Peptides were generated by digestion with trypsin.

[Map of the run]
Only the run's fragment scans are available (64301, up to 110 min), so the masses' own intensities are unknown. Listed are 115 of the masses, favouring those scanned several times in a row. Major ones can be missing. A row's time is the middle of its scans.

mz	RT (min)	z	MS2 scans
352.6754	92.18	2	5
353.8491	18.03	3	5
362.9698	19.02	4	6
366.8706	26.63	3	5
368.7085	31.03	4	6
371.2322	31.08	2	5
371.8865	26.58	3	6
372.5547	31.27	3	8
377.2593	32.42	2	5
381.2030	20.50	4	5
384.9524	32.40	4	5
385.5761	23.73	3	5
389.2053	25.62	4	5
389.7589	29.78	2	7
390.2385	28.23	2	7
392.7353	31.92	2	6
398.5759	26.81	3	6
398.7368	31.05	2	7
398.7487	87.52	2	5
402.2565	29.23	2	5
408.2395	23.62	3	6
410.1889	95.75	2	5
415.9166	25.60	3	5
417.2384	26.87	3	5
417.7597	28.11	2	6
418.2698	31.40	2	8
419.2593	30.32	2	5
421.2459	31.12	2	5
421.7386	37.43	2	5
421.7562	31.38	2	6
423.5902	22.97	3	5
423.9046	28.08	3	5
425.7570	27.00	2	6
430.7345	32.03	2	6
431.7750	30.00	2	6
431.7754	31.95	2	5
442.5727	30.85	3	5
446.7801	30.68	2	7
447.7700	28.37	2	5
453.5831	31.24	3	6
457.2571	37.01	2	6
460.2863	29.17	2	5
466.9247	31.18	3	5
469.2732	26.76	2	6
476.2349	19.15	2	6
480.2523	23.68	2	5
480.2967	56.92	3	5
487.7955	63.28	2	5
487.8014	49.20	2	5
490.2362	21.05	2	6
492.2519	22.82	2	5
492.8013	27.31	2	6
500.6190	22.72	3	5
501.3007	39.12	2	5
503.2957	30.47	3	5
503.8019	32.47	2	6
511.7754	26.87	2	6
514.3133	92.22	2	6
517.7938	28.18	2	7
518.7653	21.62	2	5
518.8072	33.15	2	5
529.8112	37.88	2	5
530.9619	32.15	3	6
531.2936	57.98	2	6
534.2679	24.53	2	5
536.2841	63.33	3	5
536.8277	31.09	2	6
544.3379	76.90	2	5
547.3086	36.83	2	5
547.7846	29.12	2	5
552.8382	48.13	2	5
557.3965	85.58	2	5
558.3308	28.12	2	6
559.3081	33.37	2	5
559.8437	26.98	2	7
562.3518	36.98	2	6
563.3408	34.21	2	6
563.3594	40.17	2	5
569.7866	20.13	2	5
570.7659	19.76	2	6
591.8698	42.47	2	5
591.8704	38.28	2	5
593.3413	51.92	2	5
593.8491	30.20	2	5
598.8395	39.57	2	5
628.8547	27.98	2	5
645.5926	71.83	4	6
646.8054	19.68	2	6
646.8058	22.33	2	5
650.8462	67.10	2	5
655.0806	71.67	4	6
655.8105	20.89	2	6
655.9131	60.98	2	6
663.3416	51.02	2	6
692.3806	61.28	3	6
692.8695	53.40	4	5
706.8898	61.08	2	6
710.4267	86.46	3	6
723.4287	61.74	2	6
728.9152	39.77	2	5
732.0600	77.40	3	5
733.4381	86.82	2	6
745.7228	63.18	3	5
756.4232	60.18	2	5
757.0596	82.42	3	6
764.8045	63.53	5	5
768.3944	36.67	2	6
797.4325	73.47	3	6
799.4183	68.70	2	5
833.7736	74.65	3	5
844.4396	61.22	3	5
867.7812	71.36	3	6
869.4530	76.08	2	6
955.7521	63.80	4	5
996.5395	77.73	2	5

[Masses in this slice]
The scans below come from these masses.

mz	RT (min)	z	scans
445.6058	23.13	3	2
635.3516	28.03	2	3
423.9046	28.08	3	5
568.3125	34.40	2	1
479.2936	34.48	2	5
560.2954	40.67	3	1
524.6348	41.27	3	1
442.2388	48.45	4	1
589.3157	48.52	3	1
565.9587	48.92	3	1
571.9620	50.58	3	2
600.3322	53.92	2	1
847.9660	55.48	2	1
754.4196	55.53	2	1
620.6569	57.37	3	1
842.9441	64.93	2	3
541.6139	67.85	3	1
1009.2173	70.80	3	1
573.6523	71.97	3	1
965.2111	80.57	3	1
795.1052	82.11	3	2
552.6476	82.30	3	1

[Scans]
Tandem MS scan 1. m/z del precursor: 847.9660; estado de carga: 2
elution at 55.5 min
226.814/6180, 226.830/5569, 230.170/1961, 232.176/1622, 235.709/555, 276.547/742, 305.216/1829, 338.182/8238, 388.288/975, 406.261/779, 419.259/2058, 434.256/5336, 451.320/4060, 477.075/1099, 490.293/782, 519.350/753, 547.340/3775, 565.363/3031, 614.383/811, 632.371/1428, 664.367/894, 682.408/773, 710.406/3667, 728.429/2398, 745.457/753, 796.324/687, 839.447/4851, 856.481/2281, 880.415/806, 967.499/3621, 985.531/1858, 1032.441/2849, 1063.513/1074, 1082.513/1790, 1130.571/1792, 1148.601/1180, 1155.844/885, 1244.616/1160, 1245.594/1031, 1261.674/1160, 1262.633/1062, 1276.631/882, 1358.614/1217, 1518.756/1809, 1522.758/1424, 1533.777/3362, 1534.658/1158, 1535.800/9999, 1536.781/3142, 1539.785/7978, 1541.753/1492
Peak assignments: 305.216 is whole tag | 406.261 is a1 | 434.256 is b1 | 451.320 is y1 | 519.350 is a2 | 547.340 is b2 | 565.363 is y2 | 682.408 is a3 | 710.406 is b3 | 728.429 is y3 | 839.447 is b4 | 856.481 is y4 | 967.499 is b5 | 985.531 is y5 | 1130.571 is b6 | 1148.601 is y6 | 1244.616 is b7 | 1261.674 is y7
Peptide call: [TMTpro]-ELYEQYNK[TMTpro] [confident, 99%]

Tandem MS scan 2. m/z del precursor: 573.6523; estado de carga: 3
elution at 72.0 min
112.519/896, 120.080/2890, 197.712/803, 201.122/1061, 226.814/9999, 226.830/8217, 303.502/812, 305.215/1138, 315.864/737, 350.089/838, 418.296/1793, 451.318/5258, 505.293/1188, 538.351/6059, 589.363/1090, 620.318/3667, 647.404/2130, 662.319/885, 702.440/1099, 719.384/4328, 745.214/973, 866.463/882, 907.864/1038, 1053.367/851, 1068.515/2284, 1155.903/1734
Peak assignments: 120.080 is imm. F | 201.122 is LS internal | 305.215 is whole tag | 451.318 is y1 | 505.293 is b2 | 538.351 is y2 | 620.318 is b3 | 719.384 is b4 | 866.463 is b5 | 1068.515 is b7
Peptide call: [TMTpro]-AEN[Deamidated]VFSDLSK[TMTpro] [confident, 99%]

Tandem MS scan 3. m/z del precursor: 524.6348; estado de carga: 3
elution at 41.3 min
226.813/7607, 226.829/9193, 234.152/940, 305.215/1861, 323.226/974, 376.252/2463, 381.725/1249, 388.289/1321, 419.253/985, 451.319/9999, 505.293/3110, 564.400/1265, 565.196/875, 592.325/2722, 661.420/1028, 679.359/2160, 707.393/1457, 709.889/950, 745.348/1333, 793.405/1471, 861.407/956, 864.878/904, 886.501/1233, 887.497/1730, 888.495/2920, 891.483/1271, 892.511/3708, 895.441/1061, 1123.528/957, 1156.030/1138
Peak assignments: 305.215 is whole tag | 376.252 is b1 | 451.319 is y1 | 505.293 is b2 | 564.400 is y2 | 592.325 is b3 | 661.420 is y3-NH3 | 679.359 is b4 | 793.405 is b5
Peptide call: [TMTpro]-AESSNTNLK[TMTpro] [confident, 99%]

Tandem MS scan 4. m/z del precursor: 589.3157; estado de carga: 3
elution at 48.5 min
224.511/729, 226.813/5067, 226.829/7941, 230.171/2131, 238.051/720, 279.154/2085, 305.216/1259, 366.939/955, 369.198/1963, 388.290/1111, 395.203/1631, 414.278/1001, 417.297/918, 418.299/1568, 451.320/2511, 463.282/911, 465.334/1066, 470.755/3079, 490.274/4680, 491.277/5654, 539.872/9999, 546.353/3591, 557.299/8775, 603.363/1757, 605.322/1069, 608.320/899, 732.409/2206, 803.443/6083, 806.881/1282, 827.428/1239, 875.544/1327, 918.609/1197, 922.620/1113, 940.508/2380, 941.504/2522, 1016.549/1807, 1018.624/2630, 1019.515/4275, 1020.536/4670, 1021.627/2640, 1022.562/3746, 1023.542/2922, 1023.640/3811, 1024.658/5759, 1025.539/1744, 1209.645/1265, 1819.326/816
Peak assignments: 279.154 is b2 2+ | 305.216 is whole tag | 369.198 is b4-H2O 2+ | 414.278 is a1 | 470.755 is y8 2+ | 490.274 is y4 | 557.299 is b2 | 603.363 is y5 | 605.322 is y11 2+ | 732.409 is y6 | 803.443 is y7 | 940.508 is y8 | 941.504 is y8 iso1 | 1209.645 is y11
Peptide call: [TMTpro]-HDPTAHAEIMALR [confident, 99%]

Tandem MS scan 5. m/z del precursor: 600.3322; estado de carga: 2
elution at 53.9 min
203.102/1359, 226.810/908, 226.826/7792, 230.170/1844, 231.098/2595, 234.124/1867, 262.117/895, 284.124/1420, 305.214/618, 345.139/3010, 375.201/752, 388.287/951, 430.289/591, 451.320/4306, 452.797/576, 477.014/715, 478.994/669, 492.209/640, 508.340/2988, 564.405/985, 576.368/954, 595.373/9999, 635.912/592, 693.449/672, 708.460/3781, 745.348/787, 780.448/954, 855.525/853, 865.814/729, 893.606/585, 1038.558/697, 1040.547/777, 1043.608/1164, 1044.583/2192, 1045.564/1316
Peak assignments: 203.102 is a2 | 231.098 is b2 | 234.124 is NF-CO internal | 262.117 is NF internal | 305.214 is whole tag | 345.139 is b3 | 375.201 is NFL internal | 451.320 is y1 | 492.209 is b4 | 508.340 is y2 | 595.373 is y3 | 708.460 is y4 | 855.525 is y5
Peptide call: TENFLSGK[TMTpro] [confident, 99%]

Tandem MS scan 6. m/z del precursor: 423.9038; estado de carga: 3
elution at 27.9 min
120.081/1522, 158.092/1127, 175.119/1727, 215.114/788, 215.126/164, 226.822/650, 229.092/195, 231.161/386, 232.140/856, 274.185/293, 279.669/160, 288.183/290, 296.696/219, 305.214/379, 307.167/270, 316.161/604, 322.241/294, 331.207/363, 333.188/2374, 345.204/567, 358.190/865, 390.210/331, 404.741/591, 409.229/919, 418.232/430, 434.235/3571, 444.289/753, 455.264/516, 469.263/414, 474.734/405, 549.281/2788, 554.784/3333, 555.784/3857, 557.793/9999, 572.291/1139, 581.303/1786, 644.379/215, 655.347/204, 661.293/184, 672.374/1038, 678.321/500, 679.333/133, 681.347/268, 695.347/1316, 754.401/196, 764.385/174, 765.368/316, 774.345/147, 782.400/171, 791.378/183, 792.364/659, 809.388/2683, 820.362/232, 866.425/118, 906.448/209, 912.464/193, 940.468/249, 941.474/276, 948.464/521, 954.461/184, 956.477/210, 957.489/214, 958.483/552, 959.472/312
Peak assignments: 120.081 is imm. F | 158.092 is y1-NH3 | 175.119 is y1 | 215.114 is y2-NH3 | 229.092 is NN internal | 231.161 is b1 2+ | 232.140 is y2 | 279.669 is b2-NH3 2+ | 288.183 is b2 2+ | 305.214 is whole tag | 316.161 is y3-NH3 | 333.188 is y3 | 345.204 is b3 2+ | 418.232 is precursor-NH3 3+ | 434.235 is y4 | 469.263 is b5 2+ | 581.303 is y5 | 672.374 is b3-NH3 | 678.321 is y6-NH3 | 695.347 is y6 | 791.378 is y7-H2O | 792.364 is y7-NH3 | 809.388 is y7
Peptide call: [TMTpro]-RNNFTTGR [confident, 99%]

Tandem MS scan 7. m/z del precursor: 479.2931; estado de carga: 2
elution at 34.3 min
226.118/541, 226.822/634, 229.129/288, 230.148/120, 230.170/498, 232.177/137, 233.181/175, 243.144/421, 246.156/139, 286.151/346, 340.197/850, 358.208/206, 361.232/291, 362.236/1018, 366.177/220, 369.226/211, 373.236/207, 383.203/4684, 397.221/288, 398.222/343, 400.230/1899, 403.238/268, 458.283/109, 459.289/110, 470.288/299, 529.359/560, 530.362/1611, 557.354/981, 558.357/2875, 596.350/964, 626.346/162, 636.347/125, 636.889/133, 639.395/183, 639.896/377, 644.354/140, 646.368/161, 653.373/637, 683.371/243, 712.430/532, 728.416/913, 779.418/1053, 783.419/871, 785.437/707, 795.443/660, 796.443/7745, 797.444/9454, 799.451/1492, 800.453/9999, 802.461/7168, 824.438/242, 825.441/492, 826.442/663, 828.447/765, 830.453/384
Peak assignments: 226.118 is PGA internal | 229.129 is y2-NH3 | 246.156 is y2 | 286.151 is y3-NH3 | 362.236 is b1 | 383.203 is y4-NH3 | 400.230 is y4 | 459.289 is b2 | 470.288 is precursor-H2O 2+ | 530.362 is a3 | 558.357 is b3 | 596.350 is y6 | 712.430 is b5
Peptide call: [TMTpro]-GPVPGAR [probable, 85%]

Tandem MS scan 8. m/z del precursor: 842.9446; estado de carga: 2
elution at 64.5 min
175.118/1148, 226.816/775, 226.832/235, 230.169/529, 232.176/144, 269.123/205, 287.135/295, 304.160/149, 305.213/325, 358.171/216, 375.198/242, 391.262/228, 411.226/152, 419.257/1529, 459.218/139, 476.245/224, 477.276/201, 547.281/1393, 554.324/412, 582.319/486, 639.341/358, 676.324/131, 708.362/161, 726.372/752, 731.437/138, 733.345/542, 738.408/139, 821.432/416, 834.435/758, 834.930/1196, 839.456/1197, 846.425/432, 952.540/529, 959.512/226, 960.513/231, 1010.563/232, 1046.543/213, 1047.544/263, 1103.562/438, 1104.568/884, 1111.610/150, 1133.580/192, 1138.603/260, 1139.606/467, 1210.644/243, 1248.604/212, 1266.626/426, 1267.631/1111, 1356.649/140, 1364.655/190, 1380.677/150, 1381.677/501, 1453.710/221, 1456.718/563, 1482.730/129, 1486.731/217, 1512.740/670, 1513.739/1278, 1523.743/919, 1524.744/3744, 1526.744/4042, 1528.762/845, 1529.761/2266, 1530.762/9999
Peak assignments: 175.118 is y1 | 287.135 is y2-NH3 | 304.160 is y2 | 305.213 is whole tag | 358.171 is y3-NH3 | 375.198 is y3 | 391.262 is a1 | 419.257 is b1 | 459.218 is y4-NH3 | 476.245 is y4 | 547.281 is y5 | 554.324 is a2 | 582.319 is b2 | 639.341 is b3 | 676.324 is y6 | 708.362 is b4-H2O | 726.372 is b4 | 733.345 is y7 | 834.435 is precursor-NH3 2+ | 834.930 is precursor-NH3 2+ iso1 | 839.456 is b5 | 846.425 is y8 | 952.540 is b6 | 959.512 is y9 | 960.513 is y9 iso1 | 1046.543 is y10 | 1047.544 is y10 iso1 | 1103.562 is y11 | 1138.603 is b8 | 1266.626 is y12
Peptide call: [TMTpro]-NYGSLIGEATAER [confident, 99%]

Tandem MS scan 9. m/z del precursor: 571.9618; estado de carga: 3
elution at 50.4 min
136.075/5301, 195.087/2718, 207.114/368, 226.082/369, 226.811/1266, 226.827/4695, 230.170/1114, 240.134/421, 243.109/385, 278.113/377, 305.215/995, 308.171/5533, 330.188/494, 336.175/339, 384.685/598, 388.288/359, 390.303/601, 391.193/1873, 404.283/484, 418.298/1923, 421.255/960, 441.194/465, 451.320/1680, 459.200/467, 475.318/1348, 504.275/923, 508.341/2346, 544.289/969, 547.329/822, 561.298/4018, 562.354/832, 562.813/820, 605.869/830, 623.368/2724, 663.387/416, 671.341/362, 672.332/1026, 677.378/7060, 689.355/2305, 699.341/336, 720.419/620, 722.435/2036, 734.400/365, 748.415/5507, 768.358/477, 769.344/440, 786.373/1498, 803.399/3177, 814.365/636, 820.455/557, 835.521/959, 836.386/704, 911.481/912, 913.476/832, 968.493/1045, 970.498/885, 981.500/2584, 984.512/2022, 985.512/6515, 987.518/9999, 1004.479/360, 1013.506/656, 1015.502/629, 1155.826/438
Peak assignments: 136.075 is imm. Y | 305.215 is whole tag | 336.175 is y6-H2O 2+ | 390.303 is a1 | 391.193 is y3 | 418.298 is b1 | 475.318 is b2 | 504.275 is y4 | 561.298 is y5 | 562.354 is b3 | 671.341 is y6-H2O | 672.332 is y6-NH3 | 677.378 is b4 | 689.355 is y6 | 720.419 is a5 | 748.415 is b5 | 786.373 is y7-NH3 | 803.399 is y7 | 911.481 is b6
Peptide call: [TMTpro]-IGSDAYNQGLSER [confident, 99%]

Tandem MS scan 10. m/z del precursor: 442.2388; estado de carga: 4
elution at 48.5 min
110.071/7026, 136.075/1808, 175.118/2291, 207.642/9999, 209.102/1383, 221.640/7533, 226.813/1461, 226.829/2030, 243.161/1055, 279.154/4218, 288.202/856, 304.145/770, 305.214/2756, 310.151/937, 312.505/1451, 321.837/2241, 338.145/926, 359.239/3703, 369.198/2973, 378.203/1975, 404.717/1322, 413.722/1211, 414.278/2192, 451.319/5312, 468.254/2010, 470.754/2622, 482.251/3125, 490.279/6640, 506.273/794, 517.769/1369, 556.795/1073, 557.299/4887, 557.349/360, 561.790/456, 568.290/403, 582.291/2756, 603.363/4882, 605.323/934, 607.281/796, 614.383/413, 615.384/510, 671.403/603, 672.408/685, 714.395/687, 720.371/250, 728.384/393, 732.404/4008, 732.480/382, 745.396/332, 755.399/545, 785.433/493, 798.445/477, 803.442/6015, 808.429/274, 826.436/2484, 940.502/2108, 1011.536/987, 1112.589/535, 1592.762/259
Same neutral mass as scan 4, in a different charge state and at about the same time. Recurring here: that scan's b2 2+, y4, y5, y6, y7, y8, y8 2+ and y11 2+.
Peak assignments: 110.071 is imm. H | 175.118 is y1 | 209.102 is AH internal | 221.640 is b1 2+ | 279.154 is b2 2+ | 288.202 is y2 | 305.214 is whole tag | 310.151 is TAH internal | 321.837 is b6 3+ | 338.145 is HAE internal | 359.239 is y3 | 369.198 is b4-H2O 2+ | 378.203 is b4 2+ | 404.717 is b5-H2O 2+ | 413.722 is b5 2+ | 414.278 is a1 | 470.754 is y8 2+ | 482.251 is b6 2+ | 490.279 is y4 | 506.273 is y9 2+ | 517.769 is b7 2+ | 556.795 is y10 2+ | 557.299 is b2 | 582.291 is b8 2+ | 603.363 is y5 | 605.323 is y11 2+ | 607.281 is PTAHAE internal | 714.395 is y6-H2O | 732.404 is y6 | 755.399 is b4 | 785.433 is y7-H2O | 798.445 is a5 | 803.442 is y7 | 808.429 is b5-H2O | 826.436 is b5 | 940.502 is y8 | 1011.536 is y9 | 1112.589 is y10
Peptide call: [TMTpro]-HDPTAHAEIMALR [confident, 99%]

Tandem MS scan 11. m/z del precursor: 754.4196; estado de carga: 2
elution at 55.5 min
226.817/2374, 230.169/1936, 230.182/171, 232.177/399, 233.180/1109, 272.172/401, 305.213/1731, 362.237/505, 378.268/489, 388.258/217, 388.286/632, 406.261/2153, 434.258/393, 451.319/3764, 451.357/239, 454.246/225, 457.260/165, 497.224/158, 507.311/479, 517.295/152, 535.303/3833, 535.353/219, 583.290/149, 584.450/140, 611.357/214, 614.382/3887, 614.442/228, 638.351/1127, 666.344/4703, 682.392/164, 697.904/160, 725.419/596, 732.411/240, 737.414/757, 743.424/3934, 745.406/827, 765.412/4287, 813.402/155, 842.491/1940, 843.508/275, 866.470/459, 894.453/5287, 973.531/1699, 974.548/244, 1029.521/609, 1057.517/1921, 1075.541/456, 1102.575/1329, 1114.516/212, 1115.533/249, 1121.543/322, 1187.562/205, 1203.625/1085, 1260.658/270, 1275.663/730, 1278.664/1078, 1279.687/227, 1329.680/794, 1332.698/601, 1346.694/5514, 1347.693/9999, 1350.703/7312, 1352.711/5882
Peak assignments: 305.213 is whole tag | 378.268 is a1 | 406.261 is b1 | 451.319 is y1 | 507.311 is a2 | 517.295 is b2-H2O | 535.303 is b2 | 614.382 is y2 | 638.351 is a3 | 666.344 is b3 | 725.419 is y3-H2O | 737.414 is a4 | 743.424 is y3 | 745.406 is precursor-H2O 2+ | 765.412 is b4 | 842.491 is y4 | 894.453 is b5 | 973.531 is y5 | 1029.521 is a6 | 1057.517 is b6 | 1102.575 is y6
Peptide call: [TMTpro]-TEMVEYK[TMTpro] [confident, 99%]

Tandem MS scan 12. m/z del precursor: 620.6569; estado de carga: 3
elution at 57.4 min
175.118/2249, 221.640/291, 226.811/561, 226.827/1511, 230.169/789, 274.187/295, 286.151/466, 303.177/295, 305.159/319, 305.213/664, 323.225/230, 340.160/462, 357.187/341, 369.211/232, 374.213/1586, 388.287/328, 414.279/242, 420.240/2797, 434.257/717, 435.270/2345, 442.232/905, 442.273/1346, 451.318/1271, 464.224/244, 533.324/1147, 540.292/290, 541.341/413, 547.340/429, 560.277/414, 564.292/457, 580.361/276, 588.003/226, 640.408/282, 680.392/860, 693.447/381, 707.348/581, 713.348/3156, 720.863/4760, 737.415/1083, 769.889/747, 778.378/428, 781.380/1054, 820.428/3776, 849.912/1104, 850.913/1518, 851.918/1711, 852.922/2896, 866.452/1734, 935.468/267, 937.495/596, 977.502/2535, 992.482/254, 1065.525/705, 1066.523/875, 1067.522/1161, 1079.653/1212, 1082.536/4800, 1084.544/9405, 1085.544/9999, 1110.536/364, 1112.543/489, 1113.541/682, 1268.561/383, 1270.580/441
Peak assignments: 175.118 is y1 | 305.159 is y2-NH3 | 305.213 is whole tag | 420.240 is b1 | 435.270 is y3 | 442.232 is b5 2+ | 464.224 is GSYR internal | 540.292 is b7 2+ | 564.292 is b3 | 713.348 is b11 2+ | 720.863 is y13 2+ | 769.889 is b12 2+ | 781.380 is y7 | 977.502 is y9
Peptide call: [TMTpro]-N[Deamidated]GSYRPVGSSDLFR [confident, 99%]

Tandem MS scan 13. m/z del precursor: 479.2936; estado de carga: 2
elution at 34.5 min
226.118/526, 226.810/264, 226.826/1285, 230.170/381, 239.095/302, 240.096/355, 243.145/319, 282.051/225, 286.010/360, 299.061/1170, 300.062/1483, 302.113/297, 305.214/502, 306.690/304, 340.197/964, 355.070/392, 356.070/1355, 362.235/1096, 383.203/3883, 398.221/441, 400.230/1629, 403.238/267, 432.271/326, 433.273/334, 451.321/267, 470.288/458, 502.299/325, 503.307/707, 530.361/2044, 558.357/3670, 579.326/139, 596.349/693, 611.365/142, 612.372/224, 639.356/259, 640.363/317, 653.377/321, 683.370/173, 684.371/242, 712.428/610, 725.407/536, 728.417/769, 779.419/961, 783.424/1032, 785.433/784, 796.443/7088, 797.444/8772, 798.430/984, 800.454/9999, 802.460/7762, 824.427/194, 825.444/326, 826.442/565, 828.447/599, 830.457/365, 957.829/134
Same precursor as scan 7 and at about the same time. Recurring here: that scan's b1, b3, b5, y4 and y6.
Peak assignments: 226.118 is PGA internal | 305.214 is whole tag | 362.235 is b1 | 383.203 is y4-NH3 | 400.230 is y4 | 470.288 is precursor-H2O 2+ | 530.361 is a3 | 558.357 is b3 | 579.326 is y6-NH3 | 596.349 is y6 | 712.428 is b5
Peptide call: [TMTpro]-GPVPGAR [likely, 70%]

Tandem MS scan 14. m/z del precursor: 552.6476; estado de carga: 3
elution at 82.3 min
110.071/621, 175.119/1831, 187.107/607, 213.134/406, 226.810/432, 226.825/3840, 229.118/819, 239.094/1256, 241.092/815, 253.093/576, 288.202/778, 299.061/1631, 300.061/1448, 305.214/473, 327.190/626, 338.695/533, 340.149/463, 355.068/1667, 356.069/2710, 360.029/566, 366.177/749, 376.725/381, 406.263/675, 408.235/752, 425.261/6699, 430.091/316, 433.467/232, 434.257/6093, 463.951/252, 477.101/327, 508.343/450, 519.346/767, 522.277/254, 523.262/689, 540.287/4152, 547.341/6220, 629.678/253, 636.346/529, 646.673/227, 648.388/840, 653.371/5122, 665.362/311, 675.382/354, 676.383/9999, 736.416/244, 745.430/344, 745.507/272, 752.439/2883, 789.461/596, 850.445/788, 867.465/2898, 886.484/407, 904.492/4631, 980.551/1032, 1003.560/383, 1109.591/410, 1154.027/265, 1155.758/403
Peak assignments: 110.071 is imm. H | 175.119 is y1 | 213.134 is y3 2+ | 229.118 is LD internal | 253.093 is DH internal | 288.202 is y2 | 305.214 is whole tag | 327.190 is y5 2+ | 366.177 is LDH internal | 376.725 is y6 2+ | 406.263 is a1 | 408.235 is y3-NH3 | 425.261 is y3 | 434.257 is b1 | 519.346 is a2 | 522.277 is y4-H2O | 523.262 is y4-NH3 | 540.287 is y4 | 547.341 is b2 | 636.346 is y5-NH3 | 648.388 is a3 | 653.371 is y5 | 676.383 is b3 | 752.439 is y6 | 789.461 is b4 | 850.445 is y7-NH3 | 867.465 is y7 | 886.484 is b5-H2O | 904.492 is b5 | 980.551 is y8 | 1003.560 is b6 | 1109.591 is y9
Peptide call: [TMTpro]-EIELDVLDHLR [confident, 99%]

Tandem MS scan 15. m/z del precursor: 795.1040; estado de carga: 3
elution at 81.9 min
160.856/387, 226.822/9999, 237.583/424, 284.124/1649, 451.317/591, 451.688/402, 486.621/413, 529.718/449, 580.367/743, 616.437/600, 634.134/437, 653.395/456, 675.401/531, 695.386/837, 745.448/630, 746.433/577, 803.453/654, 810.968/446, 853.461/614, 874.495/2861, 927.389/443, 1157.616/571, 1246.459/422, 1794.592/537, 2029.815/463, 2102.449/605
Peak assignments: 284.124 is PAD internal | 451.317 is y1 | 580.367 is y2 | 675.401 is b3 | 695.386 is y3 | 746.433 is b4 | 803.453 is b5 | 853.461 is y5 | 874.495 is b6 | 1157.616 is b9
Peptide call: [TMTpro]-QIEAGAPADLFISADQ[Deamidated]K[TMTpro] [confident, 99%]

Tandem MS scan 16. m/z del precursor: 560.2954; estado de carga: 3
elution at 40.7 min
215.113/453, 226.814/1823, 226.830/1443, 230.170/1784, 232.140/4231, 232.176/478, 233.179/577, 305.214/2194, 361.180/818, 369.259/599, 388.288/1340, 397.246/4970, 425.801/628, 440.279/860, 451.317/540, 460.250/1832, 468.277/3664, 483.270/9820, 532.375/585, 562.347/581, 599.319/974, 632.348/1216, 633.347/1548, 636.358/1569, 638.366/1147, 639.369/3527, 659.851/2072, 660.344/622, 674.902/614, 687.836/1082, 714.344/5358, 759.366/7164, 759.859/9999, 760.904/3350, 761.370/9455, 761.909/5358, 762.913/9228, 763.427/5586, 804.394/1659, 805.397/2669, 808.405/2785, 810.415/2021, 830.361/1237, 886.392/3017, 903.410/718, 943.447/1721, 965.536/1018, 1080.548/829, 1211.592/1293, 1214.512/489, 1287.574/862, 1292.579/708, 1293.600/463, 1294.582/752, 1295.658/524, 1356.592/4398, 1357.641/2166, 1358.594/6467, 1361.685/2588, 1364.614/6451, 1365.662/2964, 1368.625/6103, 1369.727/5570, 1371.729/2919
Peak assignments: 215.113 is y2-NH3 | 232.140 is y2 | 305.214 is whole tag | 361.180 is y3 | 397.246 is y4 2+ | 440.279 is a1 | 468.277 is b1 | 483.270 is y6 2+ | 599.319 is b2 | 659.851 is b6 2+ | 714.344 is b3 | 886.392 is b5 | 965.536 is y6 | 1211.592 is y8
Peptide call: [TMTpro]-YMDGDK[TMTpro]EGR [confident, 99%]

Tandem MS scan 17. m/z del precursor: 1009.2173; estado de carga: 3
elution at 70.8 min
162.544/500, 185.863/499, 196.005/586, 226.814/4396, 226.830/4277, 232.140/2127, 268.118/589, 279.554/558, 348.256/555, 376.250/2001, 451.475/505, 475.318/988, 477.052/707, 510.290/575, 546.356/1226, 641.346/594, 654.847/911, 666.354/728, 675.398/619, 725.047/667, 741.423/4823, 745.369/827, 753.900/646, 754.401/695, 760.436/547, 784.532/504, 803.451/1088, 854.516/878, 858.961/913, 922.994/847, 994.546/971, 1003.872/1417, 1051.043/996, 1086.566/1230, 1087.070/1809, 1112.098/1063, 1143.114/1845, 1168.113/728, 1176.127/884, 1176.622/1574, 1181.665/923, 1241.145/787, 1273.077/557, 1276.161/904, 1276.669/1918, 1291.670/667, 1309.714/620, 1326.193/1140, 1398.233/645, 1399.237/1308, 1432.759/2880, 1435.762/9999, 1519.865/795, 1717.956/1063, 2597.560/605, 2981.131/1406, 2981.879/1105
Peak assignments: 232.140 is y2 | 348.256 is a1 | 376.250 is b1 | 475.318 is b2 | 510.290 is PAVLE internal | 546.356 is b3 | 654.847 is b9 2+ | 666.354 is PIQQQA internal | 675.398 is b4 | 741.423 is y7 | 753.900 is b11 2+ | 754.401 is b11 2+ iso1 | 760.436 is y14 2+ | 803.451 is b5 | 854.516 is y8 | 858.961 is b13 2+ | 922.994 is b14 2+ | 1051.043 is b16 2+ | 1086.566 is b17 2+ | 1087.070 is b17 2+ iso1 | 1112.098 is y20 2+ | 1143.114 is b18 2+ | 1176.127 is y21 2+ | 1176.622 is y21 2+ iso1 | 1181.665 is y11 | 1276.161 is y23 2+ | 1276.669 is y23 2+ iso1 | 1291.670 is b9-NH3 | 1309.714 is y12 | 1519.865 is y14 | 1717.956 is y16
Peptide call: [TMTpro]-AVAEQGYREPTPIQQQAIPAVLEGR [confident, 99%]

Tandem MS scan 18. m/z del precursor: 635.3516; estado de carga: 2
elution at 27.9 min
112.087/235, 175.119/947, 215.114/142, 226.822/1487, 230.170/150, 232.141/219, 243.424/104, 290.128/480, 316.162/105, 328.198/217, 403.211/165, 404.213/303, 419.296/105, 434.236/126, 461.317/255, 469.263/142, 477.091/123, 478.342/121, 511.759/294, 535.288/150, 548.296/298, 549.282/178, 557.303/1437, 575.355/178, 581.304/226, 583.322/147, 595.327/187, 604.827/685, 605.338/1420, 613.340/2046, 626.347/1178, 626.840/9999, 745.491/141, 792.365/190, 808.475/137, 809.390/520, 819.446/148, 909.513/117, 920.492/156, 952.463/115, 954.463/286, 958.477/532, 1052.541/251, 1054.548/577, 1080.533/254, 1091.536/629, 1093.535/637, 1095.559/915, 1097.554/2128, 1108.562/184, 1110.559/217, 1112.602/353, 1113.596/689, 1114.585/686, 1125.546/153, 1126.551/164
Same neutral mass as scan 6, at another charge and at about the same time. The peaks in common include scan 6's b5 2+, y1, y2, y4, y5 and y7.
Peak assignments: 112.087 is imm. R-NH3 | 175.119 is y1 | 215.114 is y2-NH3 | 232.141 is y2 | 316.162 is y3-NH3 | 434.236 is y4 | 461.317 is b1 | 469.263 is b5 2+ | 548.296 is b7 2+ | 575.355 is b2 | 581.304 is y5 | 626.347 is precursor-H2O 2+ | 626.840 is precursor-NH3 2+ | 792.365 is y7-NH3 | 809.390 is y7 | 819.446 is b4-NH3 | 920.492 is b5-NH3
Peptide call: [TMTpro]-RNNFTTGR [confident, 99%]

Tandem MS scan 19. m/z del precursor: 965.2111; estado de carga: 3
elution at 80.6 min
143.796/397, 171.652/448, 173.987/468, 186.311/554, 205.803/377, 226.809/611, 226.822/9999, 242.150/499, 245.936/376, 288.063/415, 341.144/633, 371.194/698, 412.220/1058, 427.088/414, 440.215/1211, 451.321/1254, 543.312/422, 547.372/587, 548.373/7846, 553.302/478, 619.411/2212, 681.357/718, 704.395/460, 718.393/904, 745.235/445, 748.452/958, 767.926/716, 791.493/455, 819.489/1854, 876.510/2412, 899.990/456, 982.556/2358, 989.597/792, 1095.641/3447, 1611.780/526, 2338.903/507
Peak assignments: 242.150 is IQ internal | 341.144 is PEGG internal | 371.194 is IQE internal | 440.215 is PEGGV internal | 451.321 is y1 | 548.373 is y2 | 553.302 is PEGGVI internal | 619.411 is y3 | 718.393 is b11 2+ | 748.452 is y4 | 767.926 is b12 2+ | 791.493 is a5 | 819.489 is b5 | 876.510 is y6 | 899.990 is y15 2+ | 982.556 is b6 | 989.597 is y7 | 1095.641 is b7
Peptide call: TK[TMTpro]DGIYLPEGGVIQEIGAEAPK[TMTpro] [confident, 99%]

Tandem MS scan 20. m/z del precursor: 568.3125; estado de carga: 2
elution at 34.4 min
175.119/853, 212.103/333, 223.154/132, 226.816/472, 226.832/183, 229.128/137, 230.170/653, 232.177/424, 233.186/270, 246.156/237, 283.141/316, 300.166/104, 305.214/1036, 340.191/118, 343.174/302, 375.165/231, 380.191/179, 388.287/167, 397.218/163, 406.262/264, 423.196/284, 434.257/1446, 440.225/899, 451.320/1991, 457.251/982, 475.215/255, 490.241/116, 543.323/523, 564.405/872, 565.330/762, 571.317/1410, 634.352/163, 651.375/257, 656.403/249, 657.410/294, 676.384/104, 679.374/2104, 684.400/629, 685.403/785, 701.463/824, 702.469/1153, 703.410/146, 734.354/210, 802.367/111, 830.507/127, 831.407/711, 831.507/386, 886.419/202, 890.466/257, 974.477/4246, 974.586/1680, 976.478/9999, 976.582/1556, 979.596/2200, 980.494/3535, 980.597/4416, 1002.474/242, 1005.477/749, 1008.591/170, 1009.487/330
Peak assignments: 175.119 is y1 | 229.128 is y4 2+ | 246.156 is y2 | 305.214 is whole tag | 343.174 is y3-NH3 | 440.225 is y4-NH3 | 457.251 is y4 | 565.330 is b2 | 651.375 is a3 | 679.374 is b3 | 734.354 is y6 | 890.466 is b5
Peptide call: [TMTpro]-PYNPNAR [possible, 60%]

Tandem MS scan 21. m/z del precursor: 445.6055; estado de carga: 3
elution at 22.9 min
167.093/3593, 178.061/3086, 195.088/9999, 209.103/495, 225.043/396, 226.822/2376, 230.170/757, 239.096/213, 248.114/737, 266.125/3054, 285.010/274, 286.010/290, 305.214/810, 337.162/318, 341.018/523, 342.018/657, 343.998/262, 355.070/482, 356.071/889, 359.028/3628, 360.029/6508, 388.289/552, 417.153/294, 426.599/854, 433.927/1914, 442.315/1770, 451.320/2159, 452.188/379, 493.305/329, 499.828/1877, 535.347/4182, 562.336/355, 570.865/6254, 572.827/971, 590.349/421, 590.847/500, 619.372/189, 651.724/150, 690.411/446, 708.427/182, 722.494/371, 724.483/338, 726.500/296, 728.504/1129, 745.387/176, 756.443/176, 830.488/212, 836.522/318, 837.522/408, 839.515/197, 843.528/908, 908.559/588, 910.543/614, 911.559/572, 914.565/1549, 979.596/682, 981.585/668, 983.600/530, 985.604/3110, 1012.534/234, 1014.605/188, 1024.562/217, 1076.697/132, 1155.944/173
Peak assignments: 167.093 is a2 | 195.088 is b2 | 209.103 is HA internal | 248.114 is b3-H2O | 266.125 is b3 | 305.214 is whole tag | 337.162 is b4 | 426.599 is y6 3+ | 442.315 is y2 2+ | 451.320 is y1 | 452.188 is b5 | 499.828 is y3 2+ | 535.347 is y4 2+ | 570.865 is y5 2+ | 619.372 is ADK[TMTpro] internal | 690.411 is AADK[TMTpro] internal
Peptide call: GHAADK[TMTpro]K[TMTpro] [confident, 99%]

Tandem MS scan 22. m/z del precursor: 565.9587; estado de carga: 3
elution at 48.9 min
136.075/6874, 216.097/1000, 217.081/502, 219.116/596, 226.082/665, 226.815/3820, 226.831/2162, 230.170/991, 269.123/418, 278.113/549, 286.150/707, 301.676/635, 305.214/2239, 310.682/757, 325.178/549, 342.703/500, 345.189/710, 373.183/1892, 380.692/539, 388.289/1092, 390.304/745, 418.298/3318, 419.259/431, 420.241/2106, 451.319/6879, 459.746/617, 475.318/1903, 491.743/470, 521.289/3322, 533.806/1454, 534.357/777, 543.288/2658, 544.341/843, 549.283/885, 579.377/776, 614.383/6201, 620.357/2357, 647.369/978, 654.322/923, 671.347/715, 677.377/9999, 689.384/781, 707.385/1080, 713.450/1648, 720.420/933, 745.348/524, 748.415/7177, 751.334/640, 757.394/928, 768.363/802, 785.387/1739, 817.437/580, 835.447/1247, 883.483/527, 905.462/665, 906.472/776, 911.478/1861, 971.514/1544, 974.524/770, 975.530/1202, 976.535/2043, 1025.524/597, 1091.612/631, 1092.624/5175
Against scan 9, the neutral mass is about 18.01 Da lighter. The peaks in common include scan 9's b1, b2, b4, b5 and b6. Shifted by that mass: scan 9's y3 to 373.183, y5 to 543.288, y6 to 671.347, y7 to 785.387.
Peak assignments: 136.075 is imm. Y | 269.123 is y2-NH3 | 278.113 is YN internal | 286.150 is y2 | 305.214 is whole tag | 373.183 is y3 | 390.304 is a1 | 418.298 is b1 | 475.318 is b2 | 534.357 is a3 | 543.288 is y5 | 544.341 is b3-H2O | 654.322 is y6-NH3 | 671.347 is y6 | 677.377 is b4 | 720.420 is a5 | 748.415 is b5 | 768.363 is y7-NH3 | 785.387 is y7 | 883.483 is a6 | 911.478 is b6 | 1025.524 is b7
Peptide call: [TMTpro]-IGSDAYNQGLSE[Dehydrated]R [likely, 80%]; alternatively [TMTpro]-IGSDAYNQGLS[Dehydrated]ER [unlikely, 5%]
Positional isomers that this scan does not fully resolve.

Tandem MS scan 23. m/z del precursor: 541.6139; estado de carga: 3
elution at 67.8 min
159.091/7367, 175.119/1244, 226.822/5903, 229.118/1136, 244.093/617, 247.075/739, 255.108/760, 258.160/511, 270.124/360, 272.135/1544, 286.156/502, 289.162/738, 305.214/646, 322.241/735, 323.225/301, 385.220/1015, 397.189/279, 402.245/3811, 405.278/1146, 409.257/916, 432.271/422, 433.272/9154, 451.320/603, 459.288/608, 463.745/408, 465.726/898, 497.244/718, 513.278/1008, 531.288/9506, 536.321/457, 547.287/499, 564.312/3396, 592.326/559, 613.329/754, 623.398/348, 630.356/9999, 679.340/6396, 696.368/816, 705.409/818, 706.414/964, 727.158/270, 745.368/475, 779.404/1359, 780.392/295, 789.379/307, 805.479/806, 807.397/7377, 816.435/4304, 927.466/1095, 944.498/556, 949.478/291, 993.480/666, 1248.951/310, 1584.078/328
Peak assignments: 159.091 is imm. W | 175.119 is y1 | 229.118 is VE internal | 244.093 is DQ internal | 247.075 is MD internal | 258.160 is WV-CO internal | 272.135 is y2-NH3 | 286.156 is WV internal | 289.162 is y2 | 305.214 is whole tag | 385.220 is y3-NH3 | 402.245 is y3 | 405.278 is a1 | 433.272 is b1 | 463.745 is y7-H2O 2+ | 513.278 is y4-H2O | 531.288 is y4 | 536.321 is a2 | 547.287 is b2-NH3 | 564.312 is b2 | 613.329 is y5-NH3 | 630.356 is y5 | 679.340 is b3 | 779.404 is a4 | 807.397 is b4 | 816.435 is y6 | 927.466 is y7-NH3 | 944.498 is y7 | 993.480 is b5
Peptide call: [TMTpro]-QMDQWVELNR [confident, 99%]

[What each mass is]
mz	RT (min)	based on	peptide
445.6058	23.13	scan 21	GHAADK[TMTpro]K[TMTpro]
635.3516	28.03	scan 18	[TMTpro]-RNNFTTGR
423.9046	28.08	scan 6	[TMTpro]-RNNFTTGR
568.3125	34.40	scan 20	[TMTpro]-PYNPNAR (uncertain)
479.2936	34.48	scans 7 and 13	[TMTpro]-GPVPGAR
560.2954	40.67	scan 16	[TMTpro]-YMDGDK[TMTpro]EGR
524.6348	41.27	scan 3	[TMTpro]-AESSNTNLK[TMTpro]
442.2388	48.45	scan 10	[TMTpro]-HDPTAHAEIMALR
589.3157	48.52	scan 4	[TMTpro]-HDPTAHAEIMALR
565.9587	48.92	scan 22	[TMTpro]-IGSDAYNQGLSE[Dehydrated]R (site uncertain)
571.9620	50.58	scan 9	[TMTpro]-IGSDAYNQGLSER
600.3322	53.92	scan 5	TENFLSGK[TMTpro]
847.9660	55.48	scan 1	[TMTpro]-ELYEQYNK[TMTpro]
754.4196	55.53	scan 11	[TMTpro]-TEMVEYK[TMTpro]
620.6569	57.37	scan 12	[TMTpro]-N[Deamidated]GSYRPVGSSDLFR
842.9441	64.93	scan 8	[TMTpro]-NYGSLIGEATAER
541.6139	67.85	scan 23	[TMTpro]-QMDQWVELNR
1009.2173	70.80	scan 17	[TMTpro]-AVAEQGYREPTPIQQQAIPAVLEGR
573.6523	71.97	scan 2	[TMTpro]-AEN[Deamidated]VFSDLSK[TMTpro]
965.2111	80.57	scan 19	TK[TMTpro]DGIYLPEGGVIQEIGAEAPK[TMTpro]
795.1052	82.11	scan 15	[TMTpro]-QIEAGAPADLFISADQ[Deamidated]K[TMTpro]
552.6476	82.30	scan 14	[TMTpro]-EIELDVLDHLR